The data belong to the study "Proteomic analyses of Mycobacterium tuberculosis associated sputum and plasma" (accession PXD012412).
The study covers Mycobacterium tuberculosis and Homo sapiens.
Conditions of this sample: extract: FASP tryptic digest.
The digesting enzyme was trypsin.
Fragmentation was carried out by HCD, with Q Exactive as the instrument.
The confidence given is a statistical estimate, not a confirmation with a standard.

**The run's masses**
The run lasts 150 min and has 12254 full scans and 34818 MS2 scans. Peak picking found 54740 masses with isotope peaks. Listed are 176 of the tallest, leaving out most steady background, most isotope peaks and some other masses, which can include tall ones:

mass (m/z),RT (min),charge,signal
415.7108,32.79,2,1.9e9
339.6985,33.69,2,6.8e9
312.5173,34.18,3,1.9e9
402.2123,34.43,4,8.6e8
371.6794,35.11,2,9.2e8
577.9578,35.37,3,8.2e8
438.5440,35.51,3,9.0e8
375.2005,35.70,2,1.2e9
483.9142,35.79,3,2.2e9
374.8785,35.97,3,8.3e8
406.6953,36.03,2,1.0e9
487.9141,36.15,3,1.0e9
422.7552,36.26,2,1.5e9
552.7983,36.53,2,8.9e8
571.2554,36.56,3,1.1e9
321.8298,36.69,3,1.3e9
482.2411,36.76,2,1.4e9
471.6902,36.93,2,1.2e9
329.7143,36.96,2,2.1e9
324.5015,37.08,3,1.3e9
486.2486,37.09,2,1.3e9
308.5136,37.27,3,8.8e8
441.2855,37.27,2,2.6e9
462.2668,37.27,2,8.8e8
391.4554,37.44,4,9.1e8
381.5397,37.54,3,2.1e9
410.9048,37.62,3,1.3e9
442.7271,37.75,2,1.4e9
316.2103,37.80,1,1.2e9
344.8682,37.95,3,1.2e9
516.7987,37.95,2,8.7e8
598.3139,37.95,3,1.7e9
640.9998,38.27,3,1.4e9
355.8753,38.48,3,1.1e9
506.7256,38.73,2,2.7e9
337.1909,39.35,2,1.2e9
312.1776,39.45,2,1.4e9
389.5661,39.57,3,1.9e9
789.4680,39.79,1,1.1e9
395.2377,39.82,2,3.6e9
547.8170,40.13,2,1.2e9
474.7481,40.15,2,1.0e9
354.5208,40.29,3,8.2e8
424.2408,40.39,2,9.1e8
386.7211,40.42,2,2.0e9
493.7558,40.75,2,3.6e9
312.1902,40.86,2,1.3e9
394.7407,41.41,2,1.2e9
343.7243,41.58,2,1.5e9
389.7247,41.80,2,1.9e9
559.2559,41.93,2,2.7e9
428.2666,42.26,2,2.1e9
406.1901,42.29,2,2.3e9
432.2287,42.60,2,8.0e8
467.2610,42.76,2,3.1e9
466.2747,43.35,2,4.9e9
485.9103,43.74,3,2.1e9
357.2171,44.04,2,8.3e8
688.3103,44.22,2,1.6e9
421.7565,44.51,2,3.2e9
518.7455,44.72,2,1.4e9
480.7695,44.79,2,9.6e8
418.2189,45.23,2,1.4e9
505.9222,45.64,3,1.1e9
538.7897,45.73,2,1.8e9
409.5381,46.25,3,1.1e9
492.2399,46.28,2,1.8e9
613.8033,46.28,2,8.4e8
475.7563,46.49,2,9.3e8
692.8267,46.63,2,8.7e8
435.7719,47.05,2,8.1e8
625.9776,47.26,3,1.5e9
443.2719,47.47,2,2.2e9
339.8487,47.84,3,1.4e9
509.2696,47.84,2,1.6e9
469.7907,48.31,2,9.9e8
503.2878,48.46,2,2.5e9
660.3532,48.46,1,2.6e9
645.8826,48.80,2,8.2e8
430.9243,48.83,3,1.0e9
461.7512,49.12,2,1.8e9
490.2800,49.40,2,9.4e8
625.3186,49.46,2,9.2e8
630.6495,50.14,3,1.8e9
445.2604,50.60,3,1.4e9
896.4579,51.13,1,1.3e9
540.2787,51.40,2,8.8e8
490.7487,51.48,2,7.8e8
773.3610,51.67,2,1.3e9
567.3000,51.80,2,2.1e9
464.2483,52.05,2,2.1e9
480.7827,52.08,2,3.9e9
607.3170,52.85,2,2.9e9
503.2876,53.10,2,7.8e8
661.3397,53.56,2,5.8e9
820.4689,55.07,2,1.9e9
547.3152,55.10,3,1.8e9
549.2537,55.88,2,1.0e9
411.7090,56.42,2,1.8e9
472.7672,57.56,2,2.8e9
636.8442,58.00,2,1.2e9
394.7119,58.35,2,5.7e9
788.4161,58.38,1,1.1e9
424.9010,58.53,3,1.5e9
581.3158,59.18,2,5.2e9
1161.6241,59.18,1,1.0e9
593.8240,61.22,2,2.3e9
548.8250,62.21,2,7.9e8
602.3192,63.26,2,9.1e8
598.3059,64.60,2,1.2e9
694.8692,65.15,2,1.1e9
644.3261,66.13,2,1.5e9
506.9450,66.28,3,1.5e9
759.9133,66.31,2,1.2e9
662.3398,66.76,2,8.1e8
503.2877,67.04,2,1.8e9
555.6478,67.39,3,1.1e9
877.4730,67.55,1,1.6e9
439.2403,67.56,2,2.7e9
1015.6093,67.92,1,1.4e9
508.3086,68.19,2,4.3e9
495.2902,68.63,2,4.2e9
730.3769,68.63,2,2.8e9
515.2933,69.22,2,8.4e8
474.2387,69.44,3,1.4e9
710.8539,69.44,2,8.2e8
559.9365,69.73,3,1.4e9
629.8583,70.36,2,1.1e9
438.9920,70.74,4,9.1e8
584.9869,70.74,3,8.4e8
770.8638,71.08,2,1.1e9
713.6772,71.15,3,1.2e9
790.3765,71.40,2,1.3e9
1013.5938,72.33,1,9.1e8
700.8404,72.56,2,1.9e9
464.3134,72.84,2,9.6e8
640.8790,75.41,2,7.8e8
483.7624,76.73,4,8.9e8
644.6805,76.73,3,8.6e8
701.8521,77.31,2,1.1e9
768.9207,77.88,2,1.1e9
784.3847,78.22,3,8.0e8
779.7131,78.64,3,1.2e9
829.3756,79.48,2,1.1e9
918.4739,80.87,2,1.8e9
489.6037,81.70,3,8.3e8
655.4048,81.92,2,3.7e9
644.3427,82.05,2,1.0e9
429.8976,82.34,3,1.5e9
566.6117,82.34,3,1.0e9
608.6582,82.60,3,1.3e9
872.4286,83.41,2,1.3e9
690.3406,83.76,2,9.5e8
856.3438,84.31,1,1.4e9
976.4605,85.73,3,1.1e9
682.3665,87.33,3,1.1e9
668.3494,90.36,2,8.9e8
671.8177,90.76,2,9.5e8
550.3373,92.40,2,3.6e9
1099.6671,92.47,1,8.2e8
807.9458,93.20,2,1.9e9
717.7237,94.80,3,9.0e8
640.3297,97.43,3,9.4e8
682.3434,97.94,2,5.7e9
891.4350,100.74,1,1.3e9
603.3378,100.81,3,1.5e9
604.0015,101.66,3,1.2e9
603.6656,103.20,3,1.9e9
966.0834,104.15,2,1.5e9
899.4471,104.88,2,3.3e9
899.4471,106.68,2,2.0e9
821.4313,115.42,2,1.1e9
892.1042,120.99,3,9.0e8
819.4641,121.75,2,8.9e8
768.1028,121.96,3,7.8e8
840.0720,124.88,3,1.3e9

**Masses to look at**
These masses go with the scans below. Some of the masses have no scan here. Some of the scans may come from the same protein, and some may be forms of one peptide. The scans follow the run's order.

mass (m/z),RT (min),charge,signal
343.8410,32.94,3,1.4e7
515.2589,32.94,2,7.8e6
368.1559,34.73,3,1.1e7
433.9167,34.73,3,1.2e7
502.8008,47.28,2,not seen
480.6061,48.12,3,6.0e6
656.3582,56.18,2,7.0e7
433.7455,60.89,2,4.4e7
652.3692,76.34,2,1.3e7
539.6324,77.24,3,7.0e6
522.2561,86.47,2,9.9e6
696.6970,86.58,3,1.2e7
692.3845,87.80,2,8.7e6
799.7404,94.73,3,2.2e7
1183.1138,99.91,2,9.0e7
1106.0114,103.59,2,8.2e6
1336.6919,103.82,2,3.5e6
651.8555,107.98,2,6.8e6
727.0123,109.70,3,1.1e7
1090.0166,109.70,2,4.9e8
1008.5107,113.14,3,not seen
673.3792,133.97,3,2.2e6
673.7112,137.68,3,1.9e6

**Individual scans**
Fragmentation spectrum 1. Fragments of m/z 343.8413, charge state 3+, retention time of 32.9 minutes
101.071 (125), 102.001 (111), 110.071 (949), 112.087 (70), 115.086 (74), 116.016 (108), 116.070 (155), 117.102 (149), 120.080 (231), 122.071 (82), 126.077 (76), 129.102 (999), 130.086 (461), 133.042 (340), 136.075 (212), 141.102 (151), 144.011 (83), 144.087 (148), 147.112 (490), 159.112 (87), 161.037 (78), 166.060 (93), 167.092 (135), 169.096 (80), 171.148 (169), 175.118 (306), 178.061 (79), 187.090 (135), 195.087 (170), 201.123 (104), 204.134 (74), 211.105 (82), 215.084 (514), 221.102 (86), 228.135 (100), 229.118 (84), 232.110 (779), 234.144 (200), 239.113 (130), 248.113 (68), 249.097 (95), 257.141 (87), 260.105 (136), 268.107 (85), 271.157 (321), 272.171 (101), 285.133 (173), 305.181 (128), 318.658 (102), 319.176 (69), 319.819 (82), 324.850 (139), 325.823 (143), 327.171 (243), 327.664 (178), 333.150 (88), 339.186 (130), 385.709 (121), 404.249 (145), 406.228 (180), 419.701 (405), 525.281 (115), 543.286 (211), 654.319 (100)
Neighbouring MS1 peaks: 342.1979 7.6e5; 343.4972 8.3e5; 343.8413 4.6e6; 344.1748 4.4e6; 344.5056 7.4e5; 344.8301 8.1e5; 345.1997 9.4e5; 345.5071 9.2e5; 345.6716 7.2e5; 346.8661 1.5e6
Suggested sequence: C[+57.0215]VVQHTASK
Confidence: 0.99
Marked peaks:
Imm-Q: 101.071
Imm-H: 110.071
y1-H2O: 129.102
y1-NH3: 130.086
a1: 133.042
y3-H2O++: 144.087
y1: 147.112
a2: 232.110
y2: 234.144
b2: 260.105
y3: 305.181
y6-H2O++: 327.171
y6-NH3++: 327.664
y7++: 385.709
y4: 406.228
y5-H2O: 525.281
y5: 543.286
y6-NH3: 654.319

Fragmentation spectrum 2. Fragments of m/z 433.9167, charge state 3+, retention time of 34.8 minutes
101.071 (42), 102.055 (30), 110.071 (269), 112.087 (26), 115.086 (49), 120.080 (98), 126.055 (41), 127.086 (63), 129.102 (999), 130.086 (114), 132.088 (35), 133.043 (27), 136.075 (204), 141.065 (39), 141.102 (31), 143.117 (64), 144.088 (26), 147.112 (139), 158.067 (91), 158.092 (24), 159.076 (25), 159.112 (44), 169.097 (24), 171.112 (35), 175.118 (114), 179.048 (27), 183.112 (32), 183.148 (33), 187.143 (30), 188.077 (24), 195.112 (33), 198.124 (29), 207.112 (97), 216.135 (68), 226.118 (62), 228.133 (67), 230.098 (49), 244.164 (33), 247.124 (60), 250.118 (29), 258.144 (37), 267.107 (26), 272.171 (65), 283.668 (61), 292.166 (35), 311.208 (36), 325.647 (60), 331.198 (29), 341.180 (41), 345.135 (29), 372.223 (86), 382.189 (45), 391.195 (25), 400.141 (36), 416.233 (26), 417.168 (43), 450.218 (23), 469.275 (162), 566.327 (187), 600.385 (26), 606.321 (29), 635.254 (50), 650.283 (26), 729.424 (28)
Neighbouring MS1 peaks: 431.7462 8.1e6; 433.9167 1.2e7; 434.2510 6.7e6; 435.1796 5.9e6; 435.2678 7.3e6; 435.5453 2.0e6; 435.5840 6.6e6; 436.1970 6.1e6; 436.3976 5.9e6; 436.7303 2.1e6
Suggested sequence: SKLNYKPPPQK
Confidence: 0.99
Marked peaks:
Imm-Q: 101.071
y1-H2O: 129.102
y1-NH3: 130.086
Imm-Y: 136.075
y1: 147.112
b2-H2O: 198.124
b2: 216.135
y2-NH3: 258.144
y5++: 283.668
PPP internal: 292.166
b3-H2O: 311.208
y3: 372.223
LNY internal: 391.195
y4: 469.275
y5: 566.327
b5: 606.321

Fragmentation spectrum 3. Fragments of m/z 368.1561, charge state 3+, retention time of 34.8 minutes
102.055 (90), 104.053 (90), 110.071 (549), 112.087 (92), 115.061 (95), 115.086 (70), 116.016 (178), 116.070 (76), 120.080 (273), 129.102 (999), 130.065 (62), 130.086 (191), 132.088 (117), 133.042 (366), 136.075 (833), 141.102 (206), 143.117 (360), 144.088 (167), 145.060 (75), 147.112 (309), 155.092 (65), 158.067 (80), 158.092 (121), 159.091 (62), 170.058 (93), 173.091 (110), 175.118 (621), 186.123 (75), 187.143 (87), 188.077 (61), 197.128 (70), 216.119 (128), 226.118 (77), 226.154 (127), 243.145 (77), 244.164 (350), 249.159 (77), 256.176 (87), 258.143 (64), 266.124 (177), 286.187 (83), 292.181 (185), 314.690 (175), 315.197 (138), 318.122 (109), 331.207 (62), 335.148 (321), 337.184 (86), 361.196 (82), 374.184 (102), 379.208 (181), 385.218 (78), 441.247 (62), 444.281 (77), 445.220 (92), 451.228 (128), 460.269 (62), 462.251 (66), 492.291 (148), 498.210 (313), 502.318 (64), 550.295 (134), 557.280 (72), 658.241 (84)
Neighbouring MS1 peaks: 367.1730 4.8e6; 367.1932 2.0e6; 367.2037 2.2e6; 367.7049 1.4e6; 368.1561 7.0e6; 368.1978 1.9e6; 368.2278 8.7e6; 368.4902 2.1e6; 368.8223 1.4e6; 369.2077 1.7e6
Suggested sequence: KNMAC[+57.0215]YC[+57.0215]R
Confidence: 0.99
Marked peaks:
Imm-M: 104.053
Imm-R-NH3: 112.087
Imm-C(cam): 133.042
Imm-Y: 136.075
y1-NH3: 158.092
y1: 175.118
b2-NH3: 226.118
b2: 243.145
y2-NH3: 318.122
y2: 335.148
b3: 374.184
b4: 445.220
y3: 498.210
y4: 658.241

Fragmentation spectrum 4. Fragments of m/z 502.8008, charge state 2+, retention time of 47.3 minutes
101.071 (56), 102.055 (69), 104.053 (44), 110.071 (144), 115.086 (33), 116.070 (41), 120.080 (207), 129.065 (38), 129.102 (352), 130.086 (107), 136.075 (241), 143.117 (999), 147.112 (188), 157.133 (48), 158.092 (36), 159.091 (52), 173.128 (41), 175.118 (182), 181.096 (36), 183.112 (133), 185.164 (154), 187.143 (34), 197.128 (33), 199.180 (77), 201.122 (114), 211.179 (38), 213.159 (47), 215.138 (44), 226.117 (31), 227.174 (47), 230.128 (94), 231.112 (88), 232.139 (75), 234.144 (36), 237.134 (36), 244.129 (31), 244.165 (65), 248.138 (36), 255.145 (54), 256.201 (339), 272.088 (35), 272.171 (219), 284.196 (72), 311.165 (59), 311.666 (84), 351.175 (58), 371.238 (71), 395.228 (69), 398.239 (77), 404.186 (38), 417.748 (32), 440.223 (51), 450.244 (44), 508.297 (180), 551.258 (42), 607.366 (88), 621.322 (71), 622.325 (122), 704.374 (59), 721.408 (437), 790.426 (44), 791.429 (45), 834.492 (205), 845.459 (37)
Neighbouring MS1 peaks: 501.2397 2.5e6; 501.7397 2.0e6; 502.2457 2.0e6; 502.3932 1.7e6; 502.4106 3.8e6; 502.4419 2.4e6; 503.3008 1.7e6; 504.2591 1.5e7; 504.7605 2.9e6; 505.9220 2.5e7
Suggested sequence: [+57.0215]-ILNVHVPR
Confidence: 0.85
Marked peaks:
Imm-H: 110.071
a1: 143.117
y1-NH3: 158.092
y1: 175.118
VP internal: 197.128
VH internal: 237.134
y2-NH3: 255.145
a2: 256.201
y2: 272.171
b2: 284.196
NVH internal: 351.175
y3: 371.238
b3: 398.239
y7++: 417.748
NVHV internal: 450.244
y4: 508.297
y5: 607.366
y6-NH3: 704.374
y6: 721.408
y7: 834.492

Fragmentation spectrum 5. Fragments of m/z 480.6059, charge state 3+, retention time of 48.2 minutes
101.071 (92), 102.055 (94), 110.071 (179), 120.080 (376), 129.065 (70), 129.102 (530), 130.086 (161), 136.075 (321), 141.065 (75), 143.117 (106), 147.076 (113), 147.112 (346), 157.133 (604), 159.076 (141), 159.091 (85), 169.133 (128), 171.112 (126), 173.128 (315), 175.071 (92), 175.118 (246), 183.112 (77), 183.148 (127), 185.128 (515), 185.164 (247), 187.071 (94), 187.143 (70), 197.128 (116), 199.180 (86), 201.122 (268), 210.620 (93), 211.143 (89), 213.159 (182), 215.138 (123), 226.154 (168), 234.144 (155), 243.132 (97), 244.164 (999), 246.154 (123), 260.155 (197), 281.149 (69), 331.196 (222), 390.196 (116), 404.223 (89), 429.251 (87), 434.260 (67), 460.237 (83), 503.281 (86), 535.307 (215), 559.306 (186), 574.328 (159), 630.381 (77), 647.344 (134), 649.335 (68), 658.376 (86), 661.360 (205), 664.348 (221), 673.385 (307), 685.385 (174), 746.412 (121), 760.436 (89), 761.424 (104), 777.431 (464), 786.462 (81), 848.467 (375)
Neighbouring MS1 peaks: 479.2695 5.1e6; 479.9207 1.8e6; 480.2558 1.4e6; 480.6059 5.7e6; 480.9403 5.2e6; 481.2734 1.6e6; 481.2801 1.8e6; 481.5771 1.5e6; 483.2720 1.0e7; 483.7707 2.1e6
Suggested sequence: KTLLGDGPVVTDPK
Confidence: 0.90
Marked peaks:
y1-H2O: 129.102
y1-NH3: 130.086
y1: 147.112
y2-H2O: 226.154
y2: 244.164
y12+++: 404.223
y4: 460.237
y5: 559.306
y6: 658.376
b7: 685.385

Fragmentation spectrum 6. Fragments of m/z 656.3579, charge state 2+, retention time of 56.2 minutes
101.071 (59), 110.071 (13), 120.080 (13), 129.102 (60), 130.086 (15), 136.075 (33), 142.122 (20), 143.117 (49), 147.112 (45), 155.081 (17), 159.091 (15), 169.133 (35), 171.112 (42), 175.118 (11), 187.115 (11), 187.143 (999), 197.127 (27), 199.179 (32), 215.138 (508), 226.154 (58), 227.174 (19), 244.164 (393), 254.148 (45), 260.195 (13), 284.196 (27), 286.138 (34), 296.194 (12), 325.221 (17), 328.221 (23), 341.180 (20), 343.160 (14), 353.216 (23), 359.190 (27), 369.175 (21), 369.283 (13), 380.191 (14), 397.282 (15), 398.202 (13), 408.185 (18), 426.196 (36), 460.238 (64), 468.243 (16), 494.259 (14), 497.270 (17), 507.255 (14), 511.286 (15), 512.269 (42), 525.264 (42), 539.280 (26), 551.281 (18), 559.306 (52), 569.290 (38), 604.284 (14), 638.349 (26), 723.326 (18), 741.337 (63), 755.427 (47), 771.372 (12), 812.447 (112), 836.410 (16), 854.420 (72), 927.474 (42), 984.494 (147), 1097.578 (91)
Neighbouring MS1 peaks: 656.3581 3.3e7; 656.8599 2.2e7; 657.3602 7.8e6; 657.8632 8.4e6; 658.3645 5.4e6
Against scan 5, this peptide measures about 128.09 Da lighter. Recurring here: that scan's y1, y2, y4 and y5.
Suggested sequence: TLLGDGPVVTDPK
Confidence: 0.99
Marked peaks:
y1-H2O: 129.102
y1-NH3: 130.086
LG-CO internal: 143.117
y1: 147.112
GP internal: 155.081
LG internal: 171.112
a2: 187.143
b2-H2O: 197.127
LL-CO internal: 199.179
b2: 215.138
y2-H2O: 226.154
LL internal: 227.174
y2: 244.164
GPV internal: 254.148
LLG internal: 284.196
LGD internal: 286.138
PVV internal: 296.194
b3: 328.221
y3-H2O: 341.180
LGDG internal: 343.160
GPVV internal: 353.216
y3: 359.190
DGPV internal: 369.175
y4: 460.238
PVVTD internal: 512.269
b6-H2O: 539.280
y5: 559.306
y7: 755.427
y8: 812.447
y9: 927.474
y10: 984.494
y11: 1097.578

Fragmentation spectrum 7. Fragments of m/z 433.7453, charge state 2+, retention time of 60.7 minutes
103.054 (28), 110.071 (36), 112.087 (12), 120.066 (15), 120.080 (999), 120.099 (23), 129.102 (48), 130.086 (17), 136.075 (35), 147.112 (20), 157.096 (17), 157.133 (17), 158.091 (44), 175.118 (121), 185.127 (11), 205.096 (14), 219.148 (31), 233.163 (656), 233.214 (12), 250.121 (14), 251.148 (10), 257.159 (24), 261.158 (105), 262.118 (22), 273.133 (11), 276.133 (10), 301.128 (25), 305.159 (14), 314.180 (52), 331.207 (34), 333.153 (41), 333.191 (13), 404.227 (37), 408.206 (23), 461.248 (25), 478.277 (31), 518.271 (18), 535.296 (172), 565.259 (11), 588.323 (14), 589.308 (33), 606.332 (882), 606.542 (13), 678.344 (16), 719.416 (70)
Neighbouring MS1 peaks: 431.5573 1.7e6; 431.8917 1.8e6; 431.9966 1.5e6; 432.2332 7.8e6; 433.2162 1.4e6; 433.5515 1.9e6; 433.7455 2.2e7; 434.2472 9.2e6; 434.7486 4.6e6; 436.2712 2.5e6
Suggested sequence: FIAGFGVR
Confidence: 0.99
Marked peaks:
Imm-R-NH3: 112.087
Imm-F: 120.080
GV-CO internal: 129.102
GV internal: 157.096
IA-CO internal: 157.133
y1-NH3: 158.091
y1: 175.118
IA internal: 185.127
GF internal: 205.096
a2: 233.163
y2-NH3: 257.159
b2: 261.158
GFG internal: 262.118
AGF internal: 276.133
y3: 331.207
AGFG internal: 333.153
y4-NH3: 461.248
y4: 478.277
b5-H2O: 518.271
y5: 535.296
y6-NH3: 589.308
y6: 606.332
y7: 719.416

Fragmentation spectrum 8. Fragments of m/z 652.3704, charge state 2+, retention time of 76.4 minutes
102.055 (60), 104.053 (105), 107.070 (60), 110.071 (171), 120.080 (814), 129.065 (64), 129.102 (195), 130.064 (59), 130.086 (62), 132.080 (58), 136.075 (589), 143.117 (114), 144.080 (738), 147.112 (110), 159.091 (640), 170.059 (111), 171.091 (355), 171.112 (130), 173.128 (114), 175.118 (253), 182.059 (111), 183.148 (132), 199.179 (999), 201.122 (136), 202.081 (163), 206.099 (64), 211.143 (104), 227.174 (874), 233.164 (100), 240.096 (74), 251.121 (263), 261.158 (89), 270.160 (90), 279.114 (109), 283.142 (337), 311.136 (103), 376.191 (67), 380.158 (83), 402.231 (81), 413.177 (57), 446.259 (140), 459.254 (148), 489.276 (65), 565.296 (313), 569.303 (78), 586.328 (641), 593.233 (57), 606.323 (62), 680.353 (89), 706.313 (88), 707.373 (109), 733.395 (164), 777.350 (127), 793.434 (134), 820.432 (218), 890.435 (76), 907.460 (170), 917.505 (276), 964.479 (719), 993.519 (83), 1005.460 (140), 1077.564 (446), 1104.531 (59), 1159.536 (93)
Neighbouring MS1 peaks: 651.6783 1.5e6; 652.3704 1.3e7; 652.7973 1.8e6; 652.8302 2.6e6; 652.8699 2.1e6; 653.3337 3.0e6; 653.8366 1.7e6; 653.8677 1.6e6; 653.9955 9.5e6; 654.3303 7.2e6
Suggested sequence: ILIGSSFPLSGGR
Confidence: 0.99
Marked peaks:
Imm-F: 120.080
IG-CO internal: 143.117
IG internal: 171.112
LS-CO internal: 173.128
y1: 175.118
PL-CO internal: 183.148
a2: 199.179
LS internal: 201.122
SGG internal: 202.081
PL internal: 211.143
b2: 227.174
y4: 376.191
y5: 489.276
y6-NH3: 569.303
y6: 586.328
y7: 733.395
y8: 820.432
y9-NH3: 890.435
y9: 907.460
y10: 964.479
y11: 1077.564

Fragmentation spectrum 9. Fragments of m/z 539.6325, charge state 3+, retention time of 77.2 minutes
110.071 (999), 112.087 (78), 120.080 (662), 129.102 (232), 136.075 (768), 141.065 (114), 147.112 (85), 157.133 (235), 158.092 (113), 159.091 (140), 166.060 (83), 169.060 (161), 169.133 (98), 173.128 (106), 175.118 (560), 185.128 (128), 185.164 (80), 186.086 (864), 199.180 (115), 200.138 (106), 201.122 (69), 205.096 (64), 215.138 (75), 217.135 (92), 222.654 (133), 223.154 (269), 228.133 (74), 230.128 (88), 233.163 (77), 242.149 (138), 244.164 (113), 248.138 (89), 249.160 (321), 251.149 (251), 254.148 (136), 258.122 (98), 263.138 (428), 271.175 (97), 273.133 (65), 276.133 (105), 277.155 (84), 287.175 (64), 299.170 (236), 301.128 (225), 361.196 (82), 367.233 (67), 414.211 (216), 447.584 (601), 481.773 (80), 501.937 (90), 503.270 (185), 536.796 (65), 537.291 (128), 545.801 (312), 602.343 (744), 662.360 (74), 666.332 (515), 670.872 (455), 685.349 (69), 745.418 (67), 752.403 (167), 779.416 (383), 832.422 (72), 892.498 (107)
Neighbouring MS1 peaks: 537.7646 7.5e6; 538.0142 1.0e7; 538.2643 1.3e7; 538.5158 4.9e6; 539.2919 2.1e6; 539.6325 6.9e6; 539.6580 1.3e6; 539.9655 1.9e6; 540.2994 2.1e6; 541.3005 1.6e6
Suggested sequence: IYHLQLFEELRR
Confidence: 0.99
Marked peaks:
Imm-H: 110.071
Imm-R-NH3: 112.087
Imm-F: 120.080
Imm-Y: 136.075
y1-NH3: 158.092
y1: 175.118
y3++: 222.654
HL-CO internal: 223.154
LQ internal: 242.149
a2: 249.160
HL internal: 251.149
YH-CO internal: 273.133
b2: 277.155
y4++: 287.175
YH internal: 301.128
b3: 414.211
y10+++: 447.584
y7++: 481.773
y11+++: 501.937
y8-H2O++: 536.796
y8-NH3++: 537.291
y8++: 545.801
y9++: 602.343
y10-NH3++: 662.360
y10++: 670.872
y11++: 752.403
y6-NH3: 832.422

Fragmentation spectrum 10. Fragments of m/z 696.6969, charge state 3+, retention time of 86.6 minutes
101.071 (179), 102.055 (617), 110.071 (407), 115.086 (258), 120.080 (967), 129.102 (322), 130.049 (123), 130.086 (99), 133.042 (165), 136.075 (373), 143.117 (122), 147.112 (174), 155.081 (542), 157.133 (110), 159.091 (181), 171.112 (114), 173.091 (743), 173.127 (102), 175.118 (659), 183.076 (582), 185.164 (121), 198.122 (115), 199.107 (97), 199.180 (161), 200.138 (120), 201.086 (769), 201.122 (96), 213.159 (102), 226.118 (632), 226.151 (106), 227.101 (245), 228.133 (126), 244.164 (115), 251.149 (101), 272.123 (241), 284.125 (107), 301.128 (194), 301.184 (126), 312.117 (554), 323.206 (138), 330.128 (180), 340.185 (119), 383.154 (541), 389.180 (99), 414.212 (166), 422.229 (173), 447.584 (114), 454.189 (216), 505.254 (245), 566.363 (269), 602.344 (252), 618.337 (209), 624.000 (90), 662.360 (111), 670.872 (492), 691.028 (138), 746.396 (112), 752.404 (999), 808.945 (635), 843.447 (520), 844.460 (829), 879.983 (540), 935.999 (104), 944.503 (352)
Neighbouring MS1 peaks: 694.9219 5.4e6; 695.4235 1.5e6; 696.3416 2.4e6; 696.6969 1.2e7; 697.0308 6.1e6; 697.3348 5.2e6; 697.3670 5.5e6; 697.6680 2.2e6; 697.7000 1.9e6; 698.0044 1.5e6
Relative to scan 9, the neutral mass is about 471.19 Da heavier. Shared peaks include scan 9's y1, y9++, y10++ and y11++.
Suggested sequence: EAEAAIYHLQLFEELRR
Confidence: 0.99
Marked peaks:
Imm-Q: 101.071
a1: 102.055
Imm-H: 110.071
Imm-F: 120.080
Imm-Y: 136.075
a2: 173.091
y1: 175.118
b2-H2O: 183.076
b2: 201.086
HL internal: 251.149
AEA internal: 272.123
YH internal: 301.128
b3-H2O: 312.117
b3: 330.128
b4-H2O: 383.154
IYH internal: 414.212
b5-H2O: 454.189
y9++: 602.344
y10-NH3++: 662.360
y10++: 670.872
p-NH3+++: 691.028
y11++: 752.404
y12++: 808.945
y13++: 844.460
y14++: 879.983
y15++: 944.503

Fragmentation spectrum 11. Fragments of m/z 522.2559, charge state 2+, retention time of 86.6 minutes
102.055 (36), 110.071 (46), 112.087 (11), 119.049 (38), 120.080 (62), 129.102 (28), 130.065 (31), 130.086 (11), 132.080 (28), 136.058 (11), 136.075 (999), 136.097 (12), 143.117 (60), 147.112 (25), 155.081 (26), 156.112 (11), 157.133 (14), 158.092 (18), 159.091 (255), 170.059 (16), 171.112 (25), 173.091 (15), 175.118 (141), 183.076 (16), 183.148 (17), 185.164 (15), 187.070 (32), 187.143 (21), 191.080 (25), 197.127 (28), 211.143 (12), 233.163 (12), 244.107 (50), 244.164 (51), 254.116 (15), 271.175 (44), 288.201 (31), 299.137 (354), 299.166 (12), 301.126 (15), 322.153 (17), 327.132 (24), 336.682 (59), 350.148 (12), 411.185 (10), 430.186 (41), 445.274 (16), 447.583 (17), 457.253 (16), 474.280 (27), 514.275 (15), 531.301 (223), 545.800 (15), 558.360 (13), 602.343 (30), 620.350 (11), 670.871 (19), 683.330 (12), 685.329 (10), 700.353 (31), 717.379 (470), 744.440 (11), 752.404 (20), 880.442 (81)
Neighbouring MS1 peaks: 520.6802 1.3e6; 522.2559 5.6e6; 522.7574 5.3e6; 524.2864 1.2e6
Suggested sequence: YYWGWIR
Confidence: 0.99
Marked peaks:
Imm-R-NH3: 112.087
Imm-Y: 136.075
y1-NH3: 158.092
Imm-W: 159.091
y1: 175.118
WG internal: 244.107
y2-NH3: 271.175
y2: 288.201
a2: 299.137
YW-CO internal: 322.153
b2: 327.132
YW internal: 350.148
WGW internal: 430.186
y3-NH3: 457.253
y3: 474.280
y4-NH3: 514.275
y4: 531.301
y5-NH3: 700.353
y5: 717.379
y6: 880.442

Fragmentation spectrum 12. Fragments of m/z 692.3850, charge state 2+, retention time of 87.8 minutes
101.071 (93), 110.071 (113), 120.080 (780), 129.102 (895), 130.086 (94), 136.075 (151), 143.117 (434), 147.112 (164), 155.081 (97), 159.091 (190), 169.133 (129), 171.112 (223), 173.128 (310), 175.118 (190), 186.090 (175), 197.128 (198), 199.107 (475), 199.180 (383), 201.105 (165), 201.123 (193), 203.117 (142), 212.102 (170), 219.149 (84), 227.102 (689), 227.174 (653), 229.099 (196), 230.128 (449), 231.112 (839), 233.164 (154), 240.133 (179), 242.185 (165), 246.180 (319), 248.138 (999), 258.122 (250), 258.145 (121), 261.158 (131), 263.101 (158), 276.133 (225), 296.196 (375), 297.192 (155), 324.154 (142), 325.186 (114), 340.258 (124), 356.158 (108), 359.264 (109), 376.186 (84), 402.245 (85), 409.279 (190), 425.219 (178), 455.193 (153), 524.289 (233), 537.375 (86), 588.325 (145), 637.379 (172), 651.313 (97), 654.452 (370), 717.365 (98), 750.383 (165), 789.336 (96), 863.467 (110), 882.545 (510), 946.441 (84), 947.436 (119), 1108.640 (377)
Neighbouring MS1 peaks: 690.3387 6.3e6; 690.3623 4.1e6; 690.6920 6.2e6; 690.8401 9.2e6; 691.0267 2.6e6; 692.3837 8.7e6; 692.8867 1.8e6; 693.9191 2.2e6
Suggested sequence: QFPEPMPVVLKV
Confidence: 0.80
Marked peaks:
a1: 101.071
Imm-F: 120.080
y2: 246.180
a2: 248.138
b2-H2O: 258.122
b2: 276.133
PVV internal: 296.196
PEP internal: 324.154
b3-NH3: 356.158
y3: 359.264
PVVL internal: 409.279
PMPV internal: 425.219
PEPM internal: 455.193
PMPVV internal: 524.289
PVVLK internal: 537.375
PEPMPV internal: 651.313
y6: 654.452
y8: 882.545
y10: 1108.640

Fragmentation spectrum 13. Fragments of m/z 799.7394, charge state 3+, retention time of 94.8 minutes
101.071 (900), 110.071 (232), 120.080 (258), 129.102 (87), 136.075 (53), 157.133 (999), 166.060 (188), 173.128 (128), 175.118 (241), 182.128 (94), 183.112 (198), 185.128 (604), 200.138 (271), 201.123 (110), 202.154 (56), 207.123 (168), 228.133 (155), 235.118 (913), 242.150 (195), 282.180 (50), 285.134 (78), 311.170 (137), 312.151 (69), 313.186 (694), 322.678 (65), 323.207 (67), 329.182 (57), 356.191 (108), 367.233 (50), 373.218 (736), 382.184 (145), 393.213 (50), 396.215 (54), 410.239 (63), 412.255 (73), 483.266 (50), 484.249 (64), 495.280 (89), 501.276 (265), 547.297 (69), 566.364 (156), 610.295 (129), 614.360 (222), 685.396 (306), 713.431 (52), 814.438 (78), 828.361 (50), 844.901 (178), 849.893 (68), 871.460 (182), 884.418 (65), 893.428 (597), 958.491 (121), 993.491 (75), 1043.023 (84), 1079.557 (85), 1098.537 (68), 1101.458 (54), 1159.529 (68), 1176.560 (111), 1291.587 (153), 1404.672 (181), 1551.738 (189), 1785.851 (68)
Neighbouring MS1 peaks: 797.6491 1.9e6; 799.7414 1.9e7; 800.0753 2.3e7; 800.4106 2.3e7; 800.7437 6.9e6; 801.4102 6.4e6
Suggested sequence: ALQVTVPHFLDW[+31.9898]SGEALQPTR
Confidence: 0.90
Marked peaks:
Imm-Q: 101.071
Imm-H: 110.071
Imm-F: 120.080
a2: 157.133
VT-CO internal: 173.128
y1: 175.118
VT-H2O internal: 183.112
b2: 185.128
QV-CO internal: 200.138
VT internal: 201.123
PH-CO internal: 207.123
QV internal: 228.133
PH internal: 235.118
LQ internal: 242.150
HF internal: 285.134
QVT-H2O internal: 311.170
b3: 313.186
QVT internal: 329.182
y3-NH3: 356.191
y3: 373.218
PHF internal: 382.184
ALQP internal: 410.239
b4: 412.255
y4-H2O: 483.266
y4-NH3: 484.249
y4: 501.276
PHFLD internal: 610.295
y5: 614.360
y6: 685.396
y7: 814.438
PHFLDW[+31.9898] internal: 828.361
y14++: 844.901
y8: 871.460
y15-H2O++: 884.418
y15++: 893.428
y9: 958.491
y17++: 993.491
y18++: 1043.023
y19-NH3++: 1098.537
y10-NH3: 1159.529
y10: 1176.560
y11: 1291.587
y12: 1404.672
y13: 1551.738
y15: 1785.851

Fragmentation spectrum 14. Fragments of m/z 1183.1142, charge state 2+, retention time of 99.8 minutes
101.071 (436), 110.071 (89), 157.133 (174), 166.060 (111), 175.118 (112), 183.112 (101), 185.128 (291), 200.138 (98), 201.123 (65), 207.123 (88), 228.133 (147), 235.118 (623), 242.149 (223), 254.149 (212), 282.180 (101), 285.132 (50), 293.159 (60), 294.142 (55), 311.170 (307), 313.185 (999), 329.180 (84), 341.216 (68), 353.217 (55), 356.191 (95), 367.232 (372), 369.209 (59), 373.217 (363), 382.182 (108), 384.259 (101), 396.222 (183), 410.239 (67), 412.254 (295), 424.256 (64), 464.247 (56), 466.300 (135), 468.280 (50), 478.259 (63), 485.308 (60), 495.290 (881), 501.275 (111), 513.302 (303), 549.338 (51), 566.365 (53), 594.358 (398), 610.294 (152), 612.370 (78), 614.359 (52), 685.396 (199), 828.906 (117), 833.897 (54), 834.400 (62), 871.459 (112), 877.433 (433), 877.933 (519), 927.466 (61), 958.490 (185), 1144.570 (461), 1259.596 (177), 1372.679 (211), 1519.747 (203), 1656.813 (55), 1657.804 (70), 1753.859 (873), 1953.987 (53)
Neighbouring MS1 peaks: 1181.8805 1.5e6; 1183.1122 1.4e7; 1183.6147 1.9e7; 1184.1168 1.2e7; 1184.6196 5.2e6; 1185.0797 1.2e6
Relative to scan 13, this peptide measures about 31.98 Da lighter. Recurring here: that scan's b4, y1, y3, y4, y5, y6, y8 and y9. Shifted by that mass, divided by the ion's charge: that scan's y10 to 1144.570, y11 to 1259.596, y12 to 1372.679, y13 to 1519.747, y14++ to 828.906.
Suggested sequence: ALQVTVPHFLDWSGEALQPTR
Confidence: 0.99
Marked peaks:
Imm-Q: 101.071
Imm-H: 110.071
a2: 157.133
y1: 175.118
VT-H2O internal: 183.112
b2: 185.128
QV-CO internal: 200.138
VT internal: 201.123
PH-CO internal: 207.123
QV internal: 228.133
PH internal: 235.118
LQ internal: 242.149
HF internal: 285.132
QVT-H2O internal: 311.170
b3: 313.185
QVT internal: 329.180
LQV internal: 341.216
y3-NH3: 356.191
y3: 373.217
a4: 384.259
ALQP internal: 410.239
b4: 412.254
a5: 485.308
b5-H2O: 495.290
y4: 501.275
b5: 513.302
b6-H2O: 594.358
PHFLD internal: 610.294
b6: 612.370
y5: 614.359
y6: 685.396
y14++: 828.906
y8: 871.459
y15++: 877.433
y15++ iso1: 877.933
y9: 958.490
y10: 1144.570
y11: 1259.596
y12: 1372.679
y13: 1519.747
y14: 1656.813
y14 iso1: 1657.804
y15: 1753.859
y17: 1953.987

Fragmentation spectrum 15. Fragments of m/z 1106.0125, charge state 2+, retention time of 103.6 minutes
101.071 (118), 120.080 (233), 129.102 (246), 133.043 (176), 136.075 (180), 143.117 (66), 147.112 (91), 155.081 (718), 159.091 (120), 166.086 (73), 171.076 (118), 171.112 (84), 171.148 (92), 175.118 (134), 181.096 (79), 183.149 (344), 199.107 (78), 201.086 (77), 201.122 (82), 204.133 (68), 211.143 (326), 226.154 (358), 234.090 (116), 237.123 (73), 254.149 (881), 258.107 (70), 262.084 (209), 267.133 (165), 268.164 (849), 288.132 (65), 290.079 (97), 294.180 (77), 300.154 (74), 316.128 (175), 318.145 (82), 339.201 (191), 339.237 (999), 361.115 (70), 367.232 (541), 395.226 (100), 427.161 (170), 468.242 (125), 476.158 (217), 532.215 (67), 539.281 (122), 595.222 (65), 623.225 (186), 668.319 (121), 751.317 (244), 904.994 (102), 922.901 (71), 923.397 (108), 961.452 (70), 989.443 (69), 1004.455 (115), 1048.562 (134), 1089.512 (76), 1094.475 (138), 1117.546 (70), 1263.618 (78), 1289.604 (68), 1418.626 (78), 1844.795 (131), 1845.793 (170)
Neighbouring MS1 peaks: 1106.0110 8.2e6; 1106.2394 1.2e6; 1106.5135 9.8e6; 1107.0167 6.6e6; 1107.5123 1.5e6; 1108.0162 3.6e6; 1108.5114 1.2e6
Suggested sequence: IPGVPW[+31.9898]C[+57.0215]FKPLQEAEC[+57.0215]TF
Confidence: 0.40
Marked peaks:
Imm-Q: 101.071
Imm-F: 120.080
Imm-C(cam): 133.043
Imm-W: 159.091
y1: 166.086
a2: 183.149
b2: 211.143
PGV internal: 254.149
y2: 267.133
b3: 268.164
PLQ internal: 339.201
a4: 339.237
AEC[+57.0215] internal: 361.115
b4: 367.232
y3: 427.161
PLQE internal: 468.242
PW[+31.9898]C[+57.0215] internal: 476.158
PLQEA internal: 539.281
PW[+31.9898]C[+57.0215]F internal: 623.225
PLQEAE internal: 668.319
PW[+31.9898]C[+57.0215]FK internal: 751.317
y14++: 922.901
y14++ iso1: 923.397
a8: 961.452
b8: 989.443
y9: 1094.475
b9: 1117.546
y14: 1844.795
y14 iso1: 1845.793

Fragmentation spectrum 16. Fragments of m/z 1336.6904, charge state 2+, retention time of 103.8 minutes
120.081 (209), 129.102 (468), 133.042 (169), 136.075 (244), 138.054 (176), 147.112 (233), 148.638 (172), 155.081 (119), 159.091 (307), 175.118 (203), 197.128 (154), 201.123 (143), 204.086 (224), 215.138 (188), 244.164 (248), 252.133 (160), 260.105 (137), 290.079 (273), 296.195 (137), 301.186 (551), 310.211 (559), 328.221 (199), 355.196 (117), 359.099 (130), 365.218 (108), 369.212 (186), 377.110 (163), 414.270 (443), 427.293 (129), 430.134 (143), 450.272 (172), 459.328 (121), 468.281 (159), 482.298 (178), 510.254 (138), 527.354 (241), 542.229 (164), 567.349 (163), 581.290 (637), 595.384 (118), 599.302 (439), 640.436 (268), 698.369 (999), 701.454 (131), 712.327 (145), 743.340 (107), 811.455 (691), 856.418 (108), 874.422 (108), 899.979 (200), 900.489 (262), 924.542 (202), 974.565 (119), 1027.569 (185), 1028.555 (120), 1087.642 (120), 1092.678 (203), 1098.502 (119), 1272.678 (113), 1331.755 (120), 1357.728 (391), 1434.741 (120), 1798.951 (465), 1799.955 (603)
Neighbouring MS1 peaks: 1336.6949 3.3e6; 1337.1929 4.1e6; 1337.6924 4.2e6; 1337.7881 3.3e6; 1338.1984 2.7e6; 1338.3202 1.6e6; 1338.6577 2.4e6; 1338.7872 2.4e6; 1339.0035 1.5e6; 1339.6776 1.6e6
Suggested sequence: LTLVC[+57.0215]ESAPGPITMDLTGDLEALKK
Confidence: 0.90
Marked peaks:
y1-H2O: 129.102
Imm-C(cam): 133.042
y1: 147.112
b2-H2O: 197.128
b2: 215.138
b3-H2O: 310.211
b3: 328.221
b4: 427.293
y4: 459.328
y6: 701.454
b8-H2O: 856.418
b8: 874.422
y17++: 899.979
y17++ iso1: 900.489
y10: 1087.642
y13: 1434.741
y17: 1798.951
y17 iso1: 1799.955

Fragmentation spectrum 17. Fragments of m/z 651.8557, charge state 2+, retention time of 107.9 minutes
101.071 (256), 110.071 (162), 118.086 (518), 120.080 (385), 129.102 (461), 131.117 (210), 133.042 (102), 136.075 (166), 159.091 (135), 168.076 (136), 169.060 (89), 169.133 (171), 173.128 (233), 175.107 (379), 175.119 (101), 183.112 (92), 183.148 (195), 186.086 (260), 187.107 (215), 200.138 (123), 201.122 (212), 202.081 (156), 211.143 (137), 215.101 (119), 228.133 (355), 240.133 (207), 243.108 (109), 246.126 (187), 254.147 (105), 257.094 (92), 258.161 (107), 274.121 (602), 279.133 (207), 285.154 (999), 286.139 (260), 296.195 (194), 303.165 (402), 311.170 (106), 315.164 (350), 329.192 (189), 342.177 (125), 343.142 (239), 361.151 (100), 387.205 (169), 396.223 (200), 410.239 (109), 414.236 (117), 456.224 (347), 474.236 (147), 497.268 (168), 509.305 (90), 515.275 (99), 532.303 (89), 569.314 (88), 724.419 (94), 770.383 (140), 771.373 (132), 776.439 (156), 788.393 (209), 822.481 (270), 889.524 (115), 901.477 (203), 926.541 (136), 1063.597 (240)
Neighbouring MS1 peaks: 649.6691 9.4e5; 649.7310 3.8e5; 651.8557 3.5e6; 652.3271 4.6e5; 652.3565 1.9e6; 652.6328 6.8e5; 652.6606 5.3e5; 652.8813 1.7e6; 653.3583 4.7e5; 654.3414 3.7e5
Suggested sequence: LC[+57.0215]LSISNLVQGV
Confidence: 0.99
Marked peaks:
Imm-Q: 101.071
y1: 118.086
Imm-C(cam): 133.042
y2: 175.107
a2: 246.126
b2: 274.121
y3-H2O: 285.154
y3-NH3: 286.139
y3: 303.165
ISN internal: 315.164
C[+57.0215]LS-H2O internal: 343.142
C[+57.0215]LS internal: 361.151
b3: 387.205
SNLV internal: 414.236
b4-H2O: 456.224
b4: 474.236
b5-H2O: 569.314
b7-H2O: 770.383
b7-NH3: 771.373
b7: 788.393
b8: 901.477

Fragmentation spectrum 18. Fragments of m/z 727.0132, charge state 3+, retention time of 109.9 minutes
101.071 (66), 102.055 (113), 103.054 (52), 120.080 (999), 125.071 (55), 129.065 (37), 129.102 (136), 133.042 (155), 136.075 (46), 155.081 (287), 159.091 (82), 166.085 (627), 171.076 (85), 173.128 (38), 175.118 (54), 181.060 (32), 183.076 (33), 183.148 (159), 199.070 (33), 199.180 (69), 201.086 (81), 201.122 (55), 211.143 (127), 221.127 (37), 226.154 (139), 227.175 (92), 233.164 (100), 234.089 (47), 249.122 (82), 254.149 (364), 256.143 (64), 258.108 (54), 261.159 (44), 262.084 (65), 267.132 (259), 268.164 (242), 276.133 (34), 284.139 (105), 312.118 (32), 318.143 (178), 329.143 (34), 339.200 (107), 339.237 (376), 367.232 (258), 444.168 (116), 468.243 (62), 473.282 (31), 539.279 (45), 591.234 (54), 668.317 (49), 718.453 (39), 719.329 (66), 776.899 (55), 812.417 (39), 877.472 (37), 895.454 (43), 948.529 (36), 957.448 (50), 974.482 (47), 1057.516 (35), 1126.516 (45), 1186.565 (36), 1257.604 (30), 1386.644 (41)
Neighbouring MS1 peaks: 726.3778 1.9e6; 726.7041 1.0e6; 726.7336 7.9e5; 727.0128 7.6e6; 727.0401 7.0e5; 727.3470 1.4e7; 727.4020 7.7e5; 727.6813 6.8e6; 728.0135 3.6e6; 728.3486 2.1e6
Suggested sequence: IPGVPWC[+57.0215]FKPLQEAEC[+57.0215]TF
Confidence: 0.90
Marked peaks:
Imm-Q: 101.071
Imm-E: 102.055
Imm-F: 120.080
Imm-C(cam): 133.042
PG internal: 155.081
Imm-W: 159.091
y1: 166.085
EA-H2O internal: 183.076
a2: 183.148
EA internal: 201.086
b2: 211.143
KP internal: 226.154
C[+57.0215]T-CO internal: 234.089
y2-H2O: 249.122
PGV internal: 254.149
PW-CO internal: 256.143
QE internal: 258.108
C[+57.0215]T internal: 262.084
y2: 267.132
b3: 268.164
PW internal: 284.139
QEA internal: 329.143
PLQ internal: 339.200
a4: 339.237
b4: 367.232
PWC[+57.0215] internal: 444.168
PLQE internal: 468.243
PLQEA internal: 539.279
PWC[+57.0215]F internal: 591.234
PLQEAE internal: 668.317
PWC[+57.0215]FK internal: 719.329
b13++: 776.899
b14++: 812.417

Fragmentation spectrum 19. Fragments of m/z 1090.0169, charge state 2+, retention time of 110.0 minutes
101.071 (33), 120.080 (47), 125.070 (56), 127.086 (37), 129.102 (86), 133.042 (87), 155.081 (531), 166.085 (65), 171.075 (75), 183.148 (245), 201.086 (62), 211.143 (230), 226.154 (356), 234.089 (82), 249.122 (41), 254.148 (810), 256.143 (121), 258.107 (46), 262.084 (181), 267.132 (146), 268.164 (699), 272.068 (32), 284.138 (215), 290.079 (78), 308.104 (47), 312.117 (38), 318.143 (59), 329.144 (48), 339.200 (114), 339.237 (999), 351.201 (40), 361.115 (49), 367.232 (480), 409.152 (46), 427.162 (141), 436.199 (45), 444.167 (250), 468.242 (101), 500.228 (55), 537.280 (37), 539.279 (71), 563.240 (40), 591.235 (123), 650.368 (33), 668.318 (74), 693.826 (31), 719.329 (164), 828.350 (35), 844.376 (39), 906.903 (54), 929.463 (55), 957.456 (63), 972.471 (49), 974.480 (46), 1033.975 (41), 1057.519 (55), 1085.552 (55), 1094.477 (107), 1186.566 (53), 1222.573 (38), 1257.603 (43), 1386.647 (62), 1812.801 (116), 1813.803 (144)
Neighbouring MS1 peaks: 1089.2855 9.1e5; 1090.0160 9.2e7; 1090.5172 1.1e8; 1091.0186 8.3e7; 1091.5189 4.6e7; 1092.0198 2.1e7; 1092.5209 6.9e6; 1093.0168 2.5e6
Same neutral mass as scan 18, in a different charge state and at about the same time. The peaks in common include that scan's b2, b3, b4, y1 and y2.
Suggested sequence: IPGVPWC[+57.0215]FKPLQEAEC[+57.0215]TF
Confidence: 0.99
Marked peaks:
Imm-Q: 101.071
Imm-F: 120.080
Imm-C(cam): 133.042
y1: 166.085
a2: 183.148
b2: 211.143
y2-H2O: 249.122
PGV internal: 254.148
y2: 267.132
b3: 268.164
QEA internal: 329.144
PLQ internal: 339.200
a4: 339.237
PGVP internal: 351.201
AEC[+57.0215] internal: 361.115
b4: 367.232
y3-H2O: 409.152
y3: 427.162
C[+57.0215]FK internal: 436.199
PWC[+57.0215] internal: 444.167
PLQE internal: 468.242
PGVPW internal: 537.280
PLQEA internal: 539.279
PWC[+57.0215]F internal: 591.235
b6: 650.368
PLQEAE internal: 668.318
PWC[+57.0215]FK internal: 719.329
y14++: 906.903
a8: 929.463
b8: 957.456
b9: 1085.552
y9: 1094.477
y10: 1222.573
y14: 1812.801
y14 iso1: 1813.803

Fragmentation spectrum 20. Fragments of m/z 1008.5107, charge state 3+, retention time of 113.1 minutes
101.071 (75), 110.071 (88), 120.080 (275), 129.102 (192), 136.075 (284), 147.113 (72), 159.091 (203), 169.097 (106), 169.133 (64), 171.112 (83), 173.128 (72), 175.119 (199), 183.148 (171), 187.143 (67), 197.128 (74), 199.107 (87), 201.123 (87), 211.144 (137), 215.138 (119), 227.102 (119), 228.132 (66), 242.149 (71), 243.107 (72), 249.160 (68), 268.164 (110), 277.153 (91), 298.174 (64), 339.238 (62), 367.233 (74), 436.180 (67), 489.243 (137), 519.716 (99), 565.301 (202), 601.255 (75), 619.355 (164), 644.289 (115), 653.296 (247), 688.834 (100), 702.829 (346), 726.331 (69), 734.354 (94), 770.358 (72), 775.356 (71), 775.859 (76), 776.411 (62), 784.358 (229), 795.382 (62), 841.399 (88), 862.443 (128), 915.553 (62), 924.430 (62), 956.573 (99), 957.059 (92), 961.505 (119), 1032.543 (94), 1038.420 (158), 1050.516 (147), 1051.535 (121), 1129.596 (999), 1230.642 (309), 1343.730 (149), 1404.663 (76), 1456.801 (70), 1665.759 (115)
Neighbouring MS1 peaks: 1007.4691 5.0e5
Suggested sequence: TPEC[+57.0215]PSHTQPLGVYLLTPAVQDLW[+31.9898]LR
Confidence: 0.85
Marked peaks:
Imm-Q: 101.071
Imm-H: 110.071
Imm-Y: 136.075
Imm-W: 159.091
PA internal: 169.097
a2: 171.112
y1: 175.119
PL-CO internal: 183.148
LT-CO internal: 187.143
LT-H2O internal: 197.128
b2: 199.107
PL internal: 211.144
LT internal: 215.138
PE internal: 227.102
VQ internal: 228.132
YL-CO internal: 249.160
PLG internal: 268.164
YL internal: 277.153
PLGV internal: 367.233
y3-NH3: 489.243
b9++: 519.716
y9++: 565.301
y4: 619.355
b12-H2O++: 644.289
b12++: 653.296
b13++: 702.829
b14-H2O++: 775.356
b14-H2O++ iso1: 775.859
b14++: 784.358
y6: 862.443
y7: 961.505
y8: 1032.543
b9: 1038.420
y9: 1129.596
y10: 1230.642
y11: 1343.730
b13: 1404.663
y12: 1456.801

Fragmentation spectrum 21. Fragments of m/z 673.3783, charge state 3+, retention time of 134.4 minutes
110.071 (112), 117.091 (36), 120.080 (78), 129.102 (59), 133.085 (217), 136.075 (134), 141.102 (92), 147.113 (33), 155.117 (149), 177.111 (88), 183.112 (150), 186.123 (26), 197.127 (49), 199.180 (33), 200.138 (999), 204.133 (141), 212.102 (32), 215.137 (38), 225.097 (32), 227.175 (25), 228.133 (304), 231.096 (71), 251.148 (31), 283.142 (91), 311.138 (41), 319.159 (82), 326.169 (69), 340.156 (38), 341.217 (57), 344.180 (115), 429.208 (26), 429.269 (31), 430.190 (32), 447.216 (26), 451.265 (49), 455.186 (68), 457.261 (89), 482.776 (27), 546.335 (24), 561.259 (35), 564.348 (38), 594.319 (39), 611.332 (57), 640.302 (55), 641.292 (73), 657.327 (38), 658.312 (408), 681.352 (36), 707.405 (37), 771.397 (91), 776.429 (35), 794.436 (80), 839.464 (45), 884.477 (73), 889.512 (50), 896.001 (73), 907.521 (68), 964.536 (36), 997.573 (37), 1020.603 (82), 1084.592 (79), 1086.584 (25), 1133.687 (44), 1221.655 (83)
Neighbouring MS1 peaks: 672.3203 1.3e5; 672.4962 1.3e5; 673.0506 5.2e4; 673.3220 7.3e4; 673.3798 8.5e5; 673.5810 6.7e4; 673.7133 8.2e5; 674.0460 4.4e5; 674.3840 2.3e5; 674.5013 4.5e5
Suggested sequence: NILVSEDLVAKVSDFGLAK
Confidence: 0.30
Marked peaks:
Imm-F: 120.080
y1-H2O: 129.102
y1: 147.113
a2: 200.138
b2: 228.133
b3: 341.217
y9++: 482.776
b7: 771.397
y16++: 839.464
b8: 884.477
y17++: 896.001
y9: 964.536

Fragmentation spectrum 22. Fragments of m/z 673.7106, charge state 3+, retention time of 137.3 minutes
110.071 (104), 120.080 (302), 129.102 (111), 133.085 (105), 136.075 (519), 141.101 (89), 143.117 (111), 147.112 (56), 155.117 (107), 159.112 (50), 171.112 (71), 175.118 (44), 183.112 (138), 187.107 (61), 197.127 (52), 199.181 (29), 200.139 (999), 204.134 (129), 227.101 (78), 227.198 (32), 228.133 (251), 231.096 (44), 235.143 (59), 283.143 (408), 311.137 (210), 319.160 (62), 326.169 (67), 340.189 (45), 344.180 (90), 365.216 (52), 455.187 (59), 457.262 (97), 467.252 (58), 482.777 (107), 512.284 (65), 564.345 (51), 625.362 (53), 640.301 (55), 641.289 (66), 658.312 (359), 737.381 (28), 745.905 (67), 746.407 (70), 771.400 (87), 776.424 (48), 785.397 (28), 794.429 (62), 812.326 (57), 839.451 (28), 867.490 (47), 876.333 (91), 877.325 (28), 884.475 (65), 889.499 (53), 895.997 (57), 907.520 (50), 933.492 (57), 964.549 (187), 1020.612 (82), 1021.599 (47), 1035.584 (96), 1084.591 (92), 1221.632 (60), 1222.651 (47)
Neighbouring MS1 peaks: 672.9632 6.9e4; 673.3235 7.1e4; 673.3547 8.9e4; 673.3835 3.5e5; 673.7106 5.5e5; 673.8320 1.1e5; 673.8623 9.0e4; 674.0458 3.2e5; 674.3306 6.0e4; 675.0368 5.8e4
Suggested sequence: NILVSEDLVAKVSDFGLAK with an M+1 precursor
Confidence: 0.99
Marked peaks:
Imm-F: 120.080
y1-H2O: 129.102
y1: 147.112
a2: 200.139
b2: 228.133
y9++: 482.777
y7: 737.381
y14++: 746.407
b7: 771.400
y16++: 839.451
b8: 884.475
y17++: 895.997
y9: 964.549
y10: 1035.584

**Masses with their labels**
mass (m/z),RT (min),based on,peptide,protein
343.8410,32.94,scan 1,C[+57.0215]VVQHTASK,Immunoglobulin delta heavy chain (P0DOX3) (or a close relative)
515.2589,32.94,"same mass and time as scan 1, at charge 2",C[+57.0215]VVQHTASK,Immunoglobulin delta heavy chain (P0DOX3) (or a close relative)
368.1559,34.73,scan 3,KNMAC[+57.0215]YC[+57.0215]R,DEFA1
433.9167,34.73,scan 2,SKLNYKPPPQK,ARHGDIB
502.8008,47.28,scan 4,[+57.0215]-ILNVHVPR,BPIFB2
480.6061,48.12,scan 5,KTLLGDGPVVTDPK,ARHGDIB
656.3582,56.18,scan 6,TLLGDGPVVTDPK,ARHGDIB
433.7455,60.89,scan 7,FIAGFGVR,BPIFB2
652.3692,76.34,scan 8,ILIGSSFPLSGGR,PADI2
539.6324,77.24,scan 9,IYHLQLFEELRR,PKM
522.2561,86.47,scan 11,YYWGWIR,Immunoglobulin delta heavy chain (P0DOX3) (or a close relative)
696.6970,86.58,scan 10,EAEAAIYHLQLFEELRR,PKM
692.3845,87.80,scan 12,QFPEPMPVVLKV (uncertain),"BPIFB2, if the peptide is right"
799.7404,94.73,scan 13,ALQVTVPHFLDW[+31.9898]SGEALQPTR,BPIFB2
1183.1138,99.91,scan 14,ALQVTVPHFLDWSGEALQPTR,BPIFB2
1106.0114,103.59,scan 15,IPGVPW[+31.9898]C[+57.0215]FKPLQEAEC[+57.0215]TF (only a guess),"TFF3, if the peptide is right"
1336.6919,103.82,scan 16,LTLVC[+57.0215]ESAPGPITMDLTGDLEALKK,ARHGDIB
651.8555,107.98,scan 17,LC[+57.0215]LSISNLVQGV,BPIFB2
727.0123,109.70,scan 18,IPGVPWC[+57.0215]FKPLQEAEC[+57.0215]TF,TFF3
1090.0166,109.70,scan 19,IPGVPWC[+57.0215]FKPLQEAEC[+57.0215]TF,TFF3
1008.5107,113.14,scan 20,TPEC[+57.0215]PSHTQPLGVYLLTPAVQDLW[+31.9898]LR,Immunoglobulin delta heavy chain (P0DOX3) (or a close relative)
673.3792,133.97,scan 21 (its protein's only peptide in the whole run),NILVSEDLVAKVSDFGLAK (only a guess),"MATK, if the peptide is right (rests on one peptide)"
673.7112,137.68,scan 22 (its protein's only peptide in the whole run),NILVSEDLVAKVSDFGLAK with an M+1 precursor,MATK (rests on one peptide)

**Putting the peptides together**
- Scans 1, 11 and 20: 3 peptides of Immunoglobulin delta heavy chain (P0DOX3). These scans cover residues 34-40, 213-221 and 287-312 of its 512 residues. Each could also come from a close relative.
- Scans 2, 5, 6 and 16: 4 peptides of Rho GDP-dissociation inhibitor 2 (ARHGDIB, P52566). These scans cover residues 20-30, 50-63 and 72-96 of its 201 residues.
- Scans 4, 7, 13, 14 and 17: 4 peptides of BPI fold-containing family B member 2 (BPIFB2, Q8N4F0). These scans cover residues 48-68, 71-78, 83-90 and 173-184 of its 458 residues. Scan 12 may belong here too.
- Scans 9 and 10: 2 peptides of Pyruvate kinase PKM (PKM, P14618). These scans cover residues 384-400 of its 531 residues.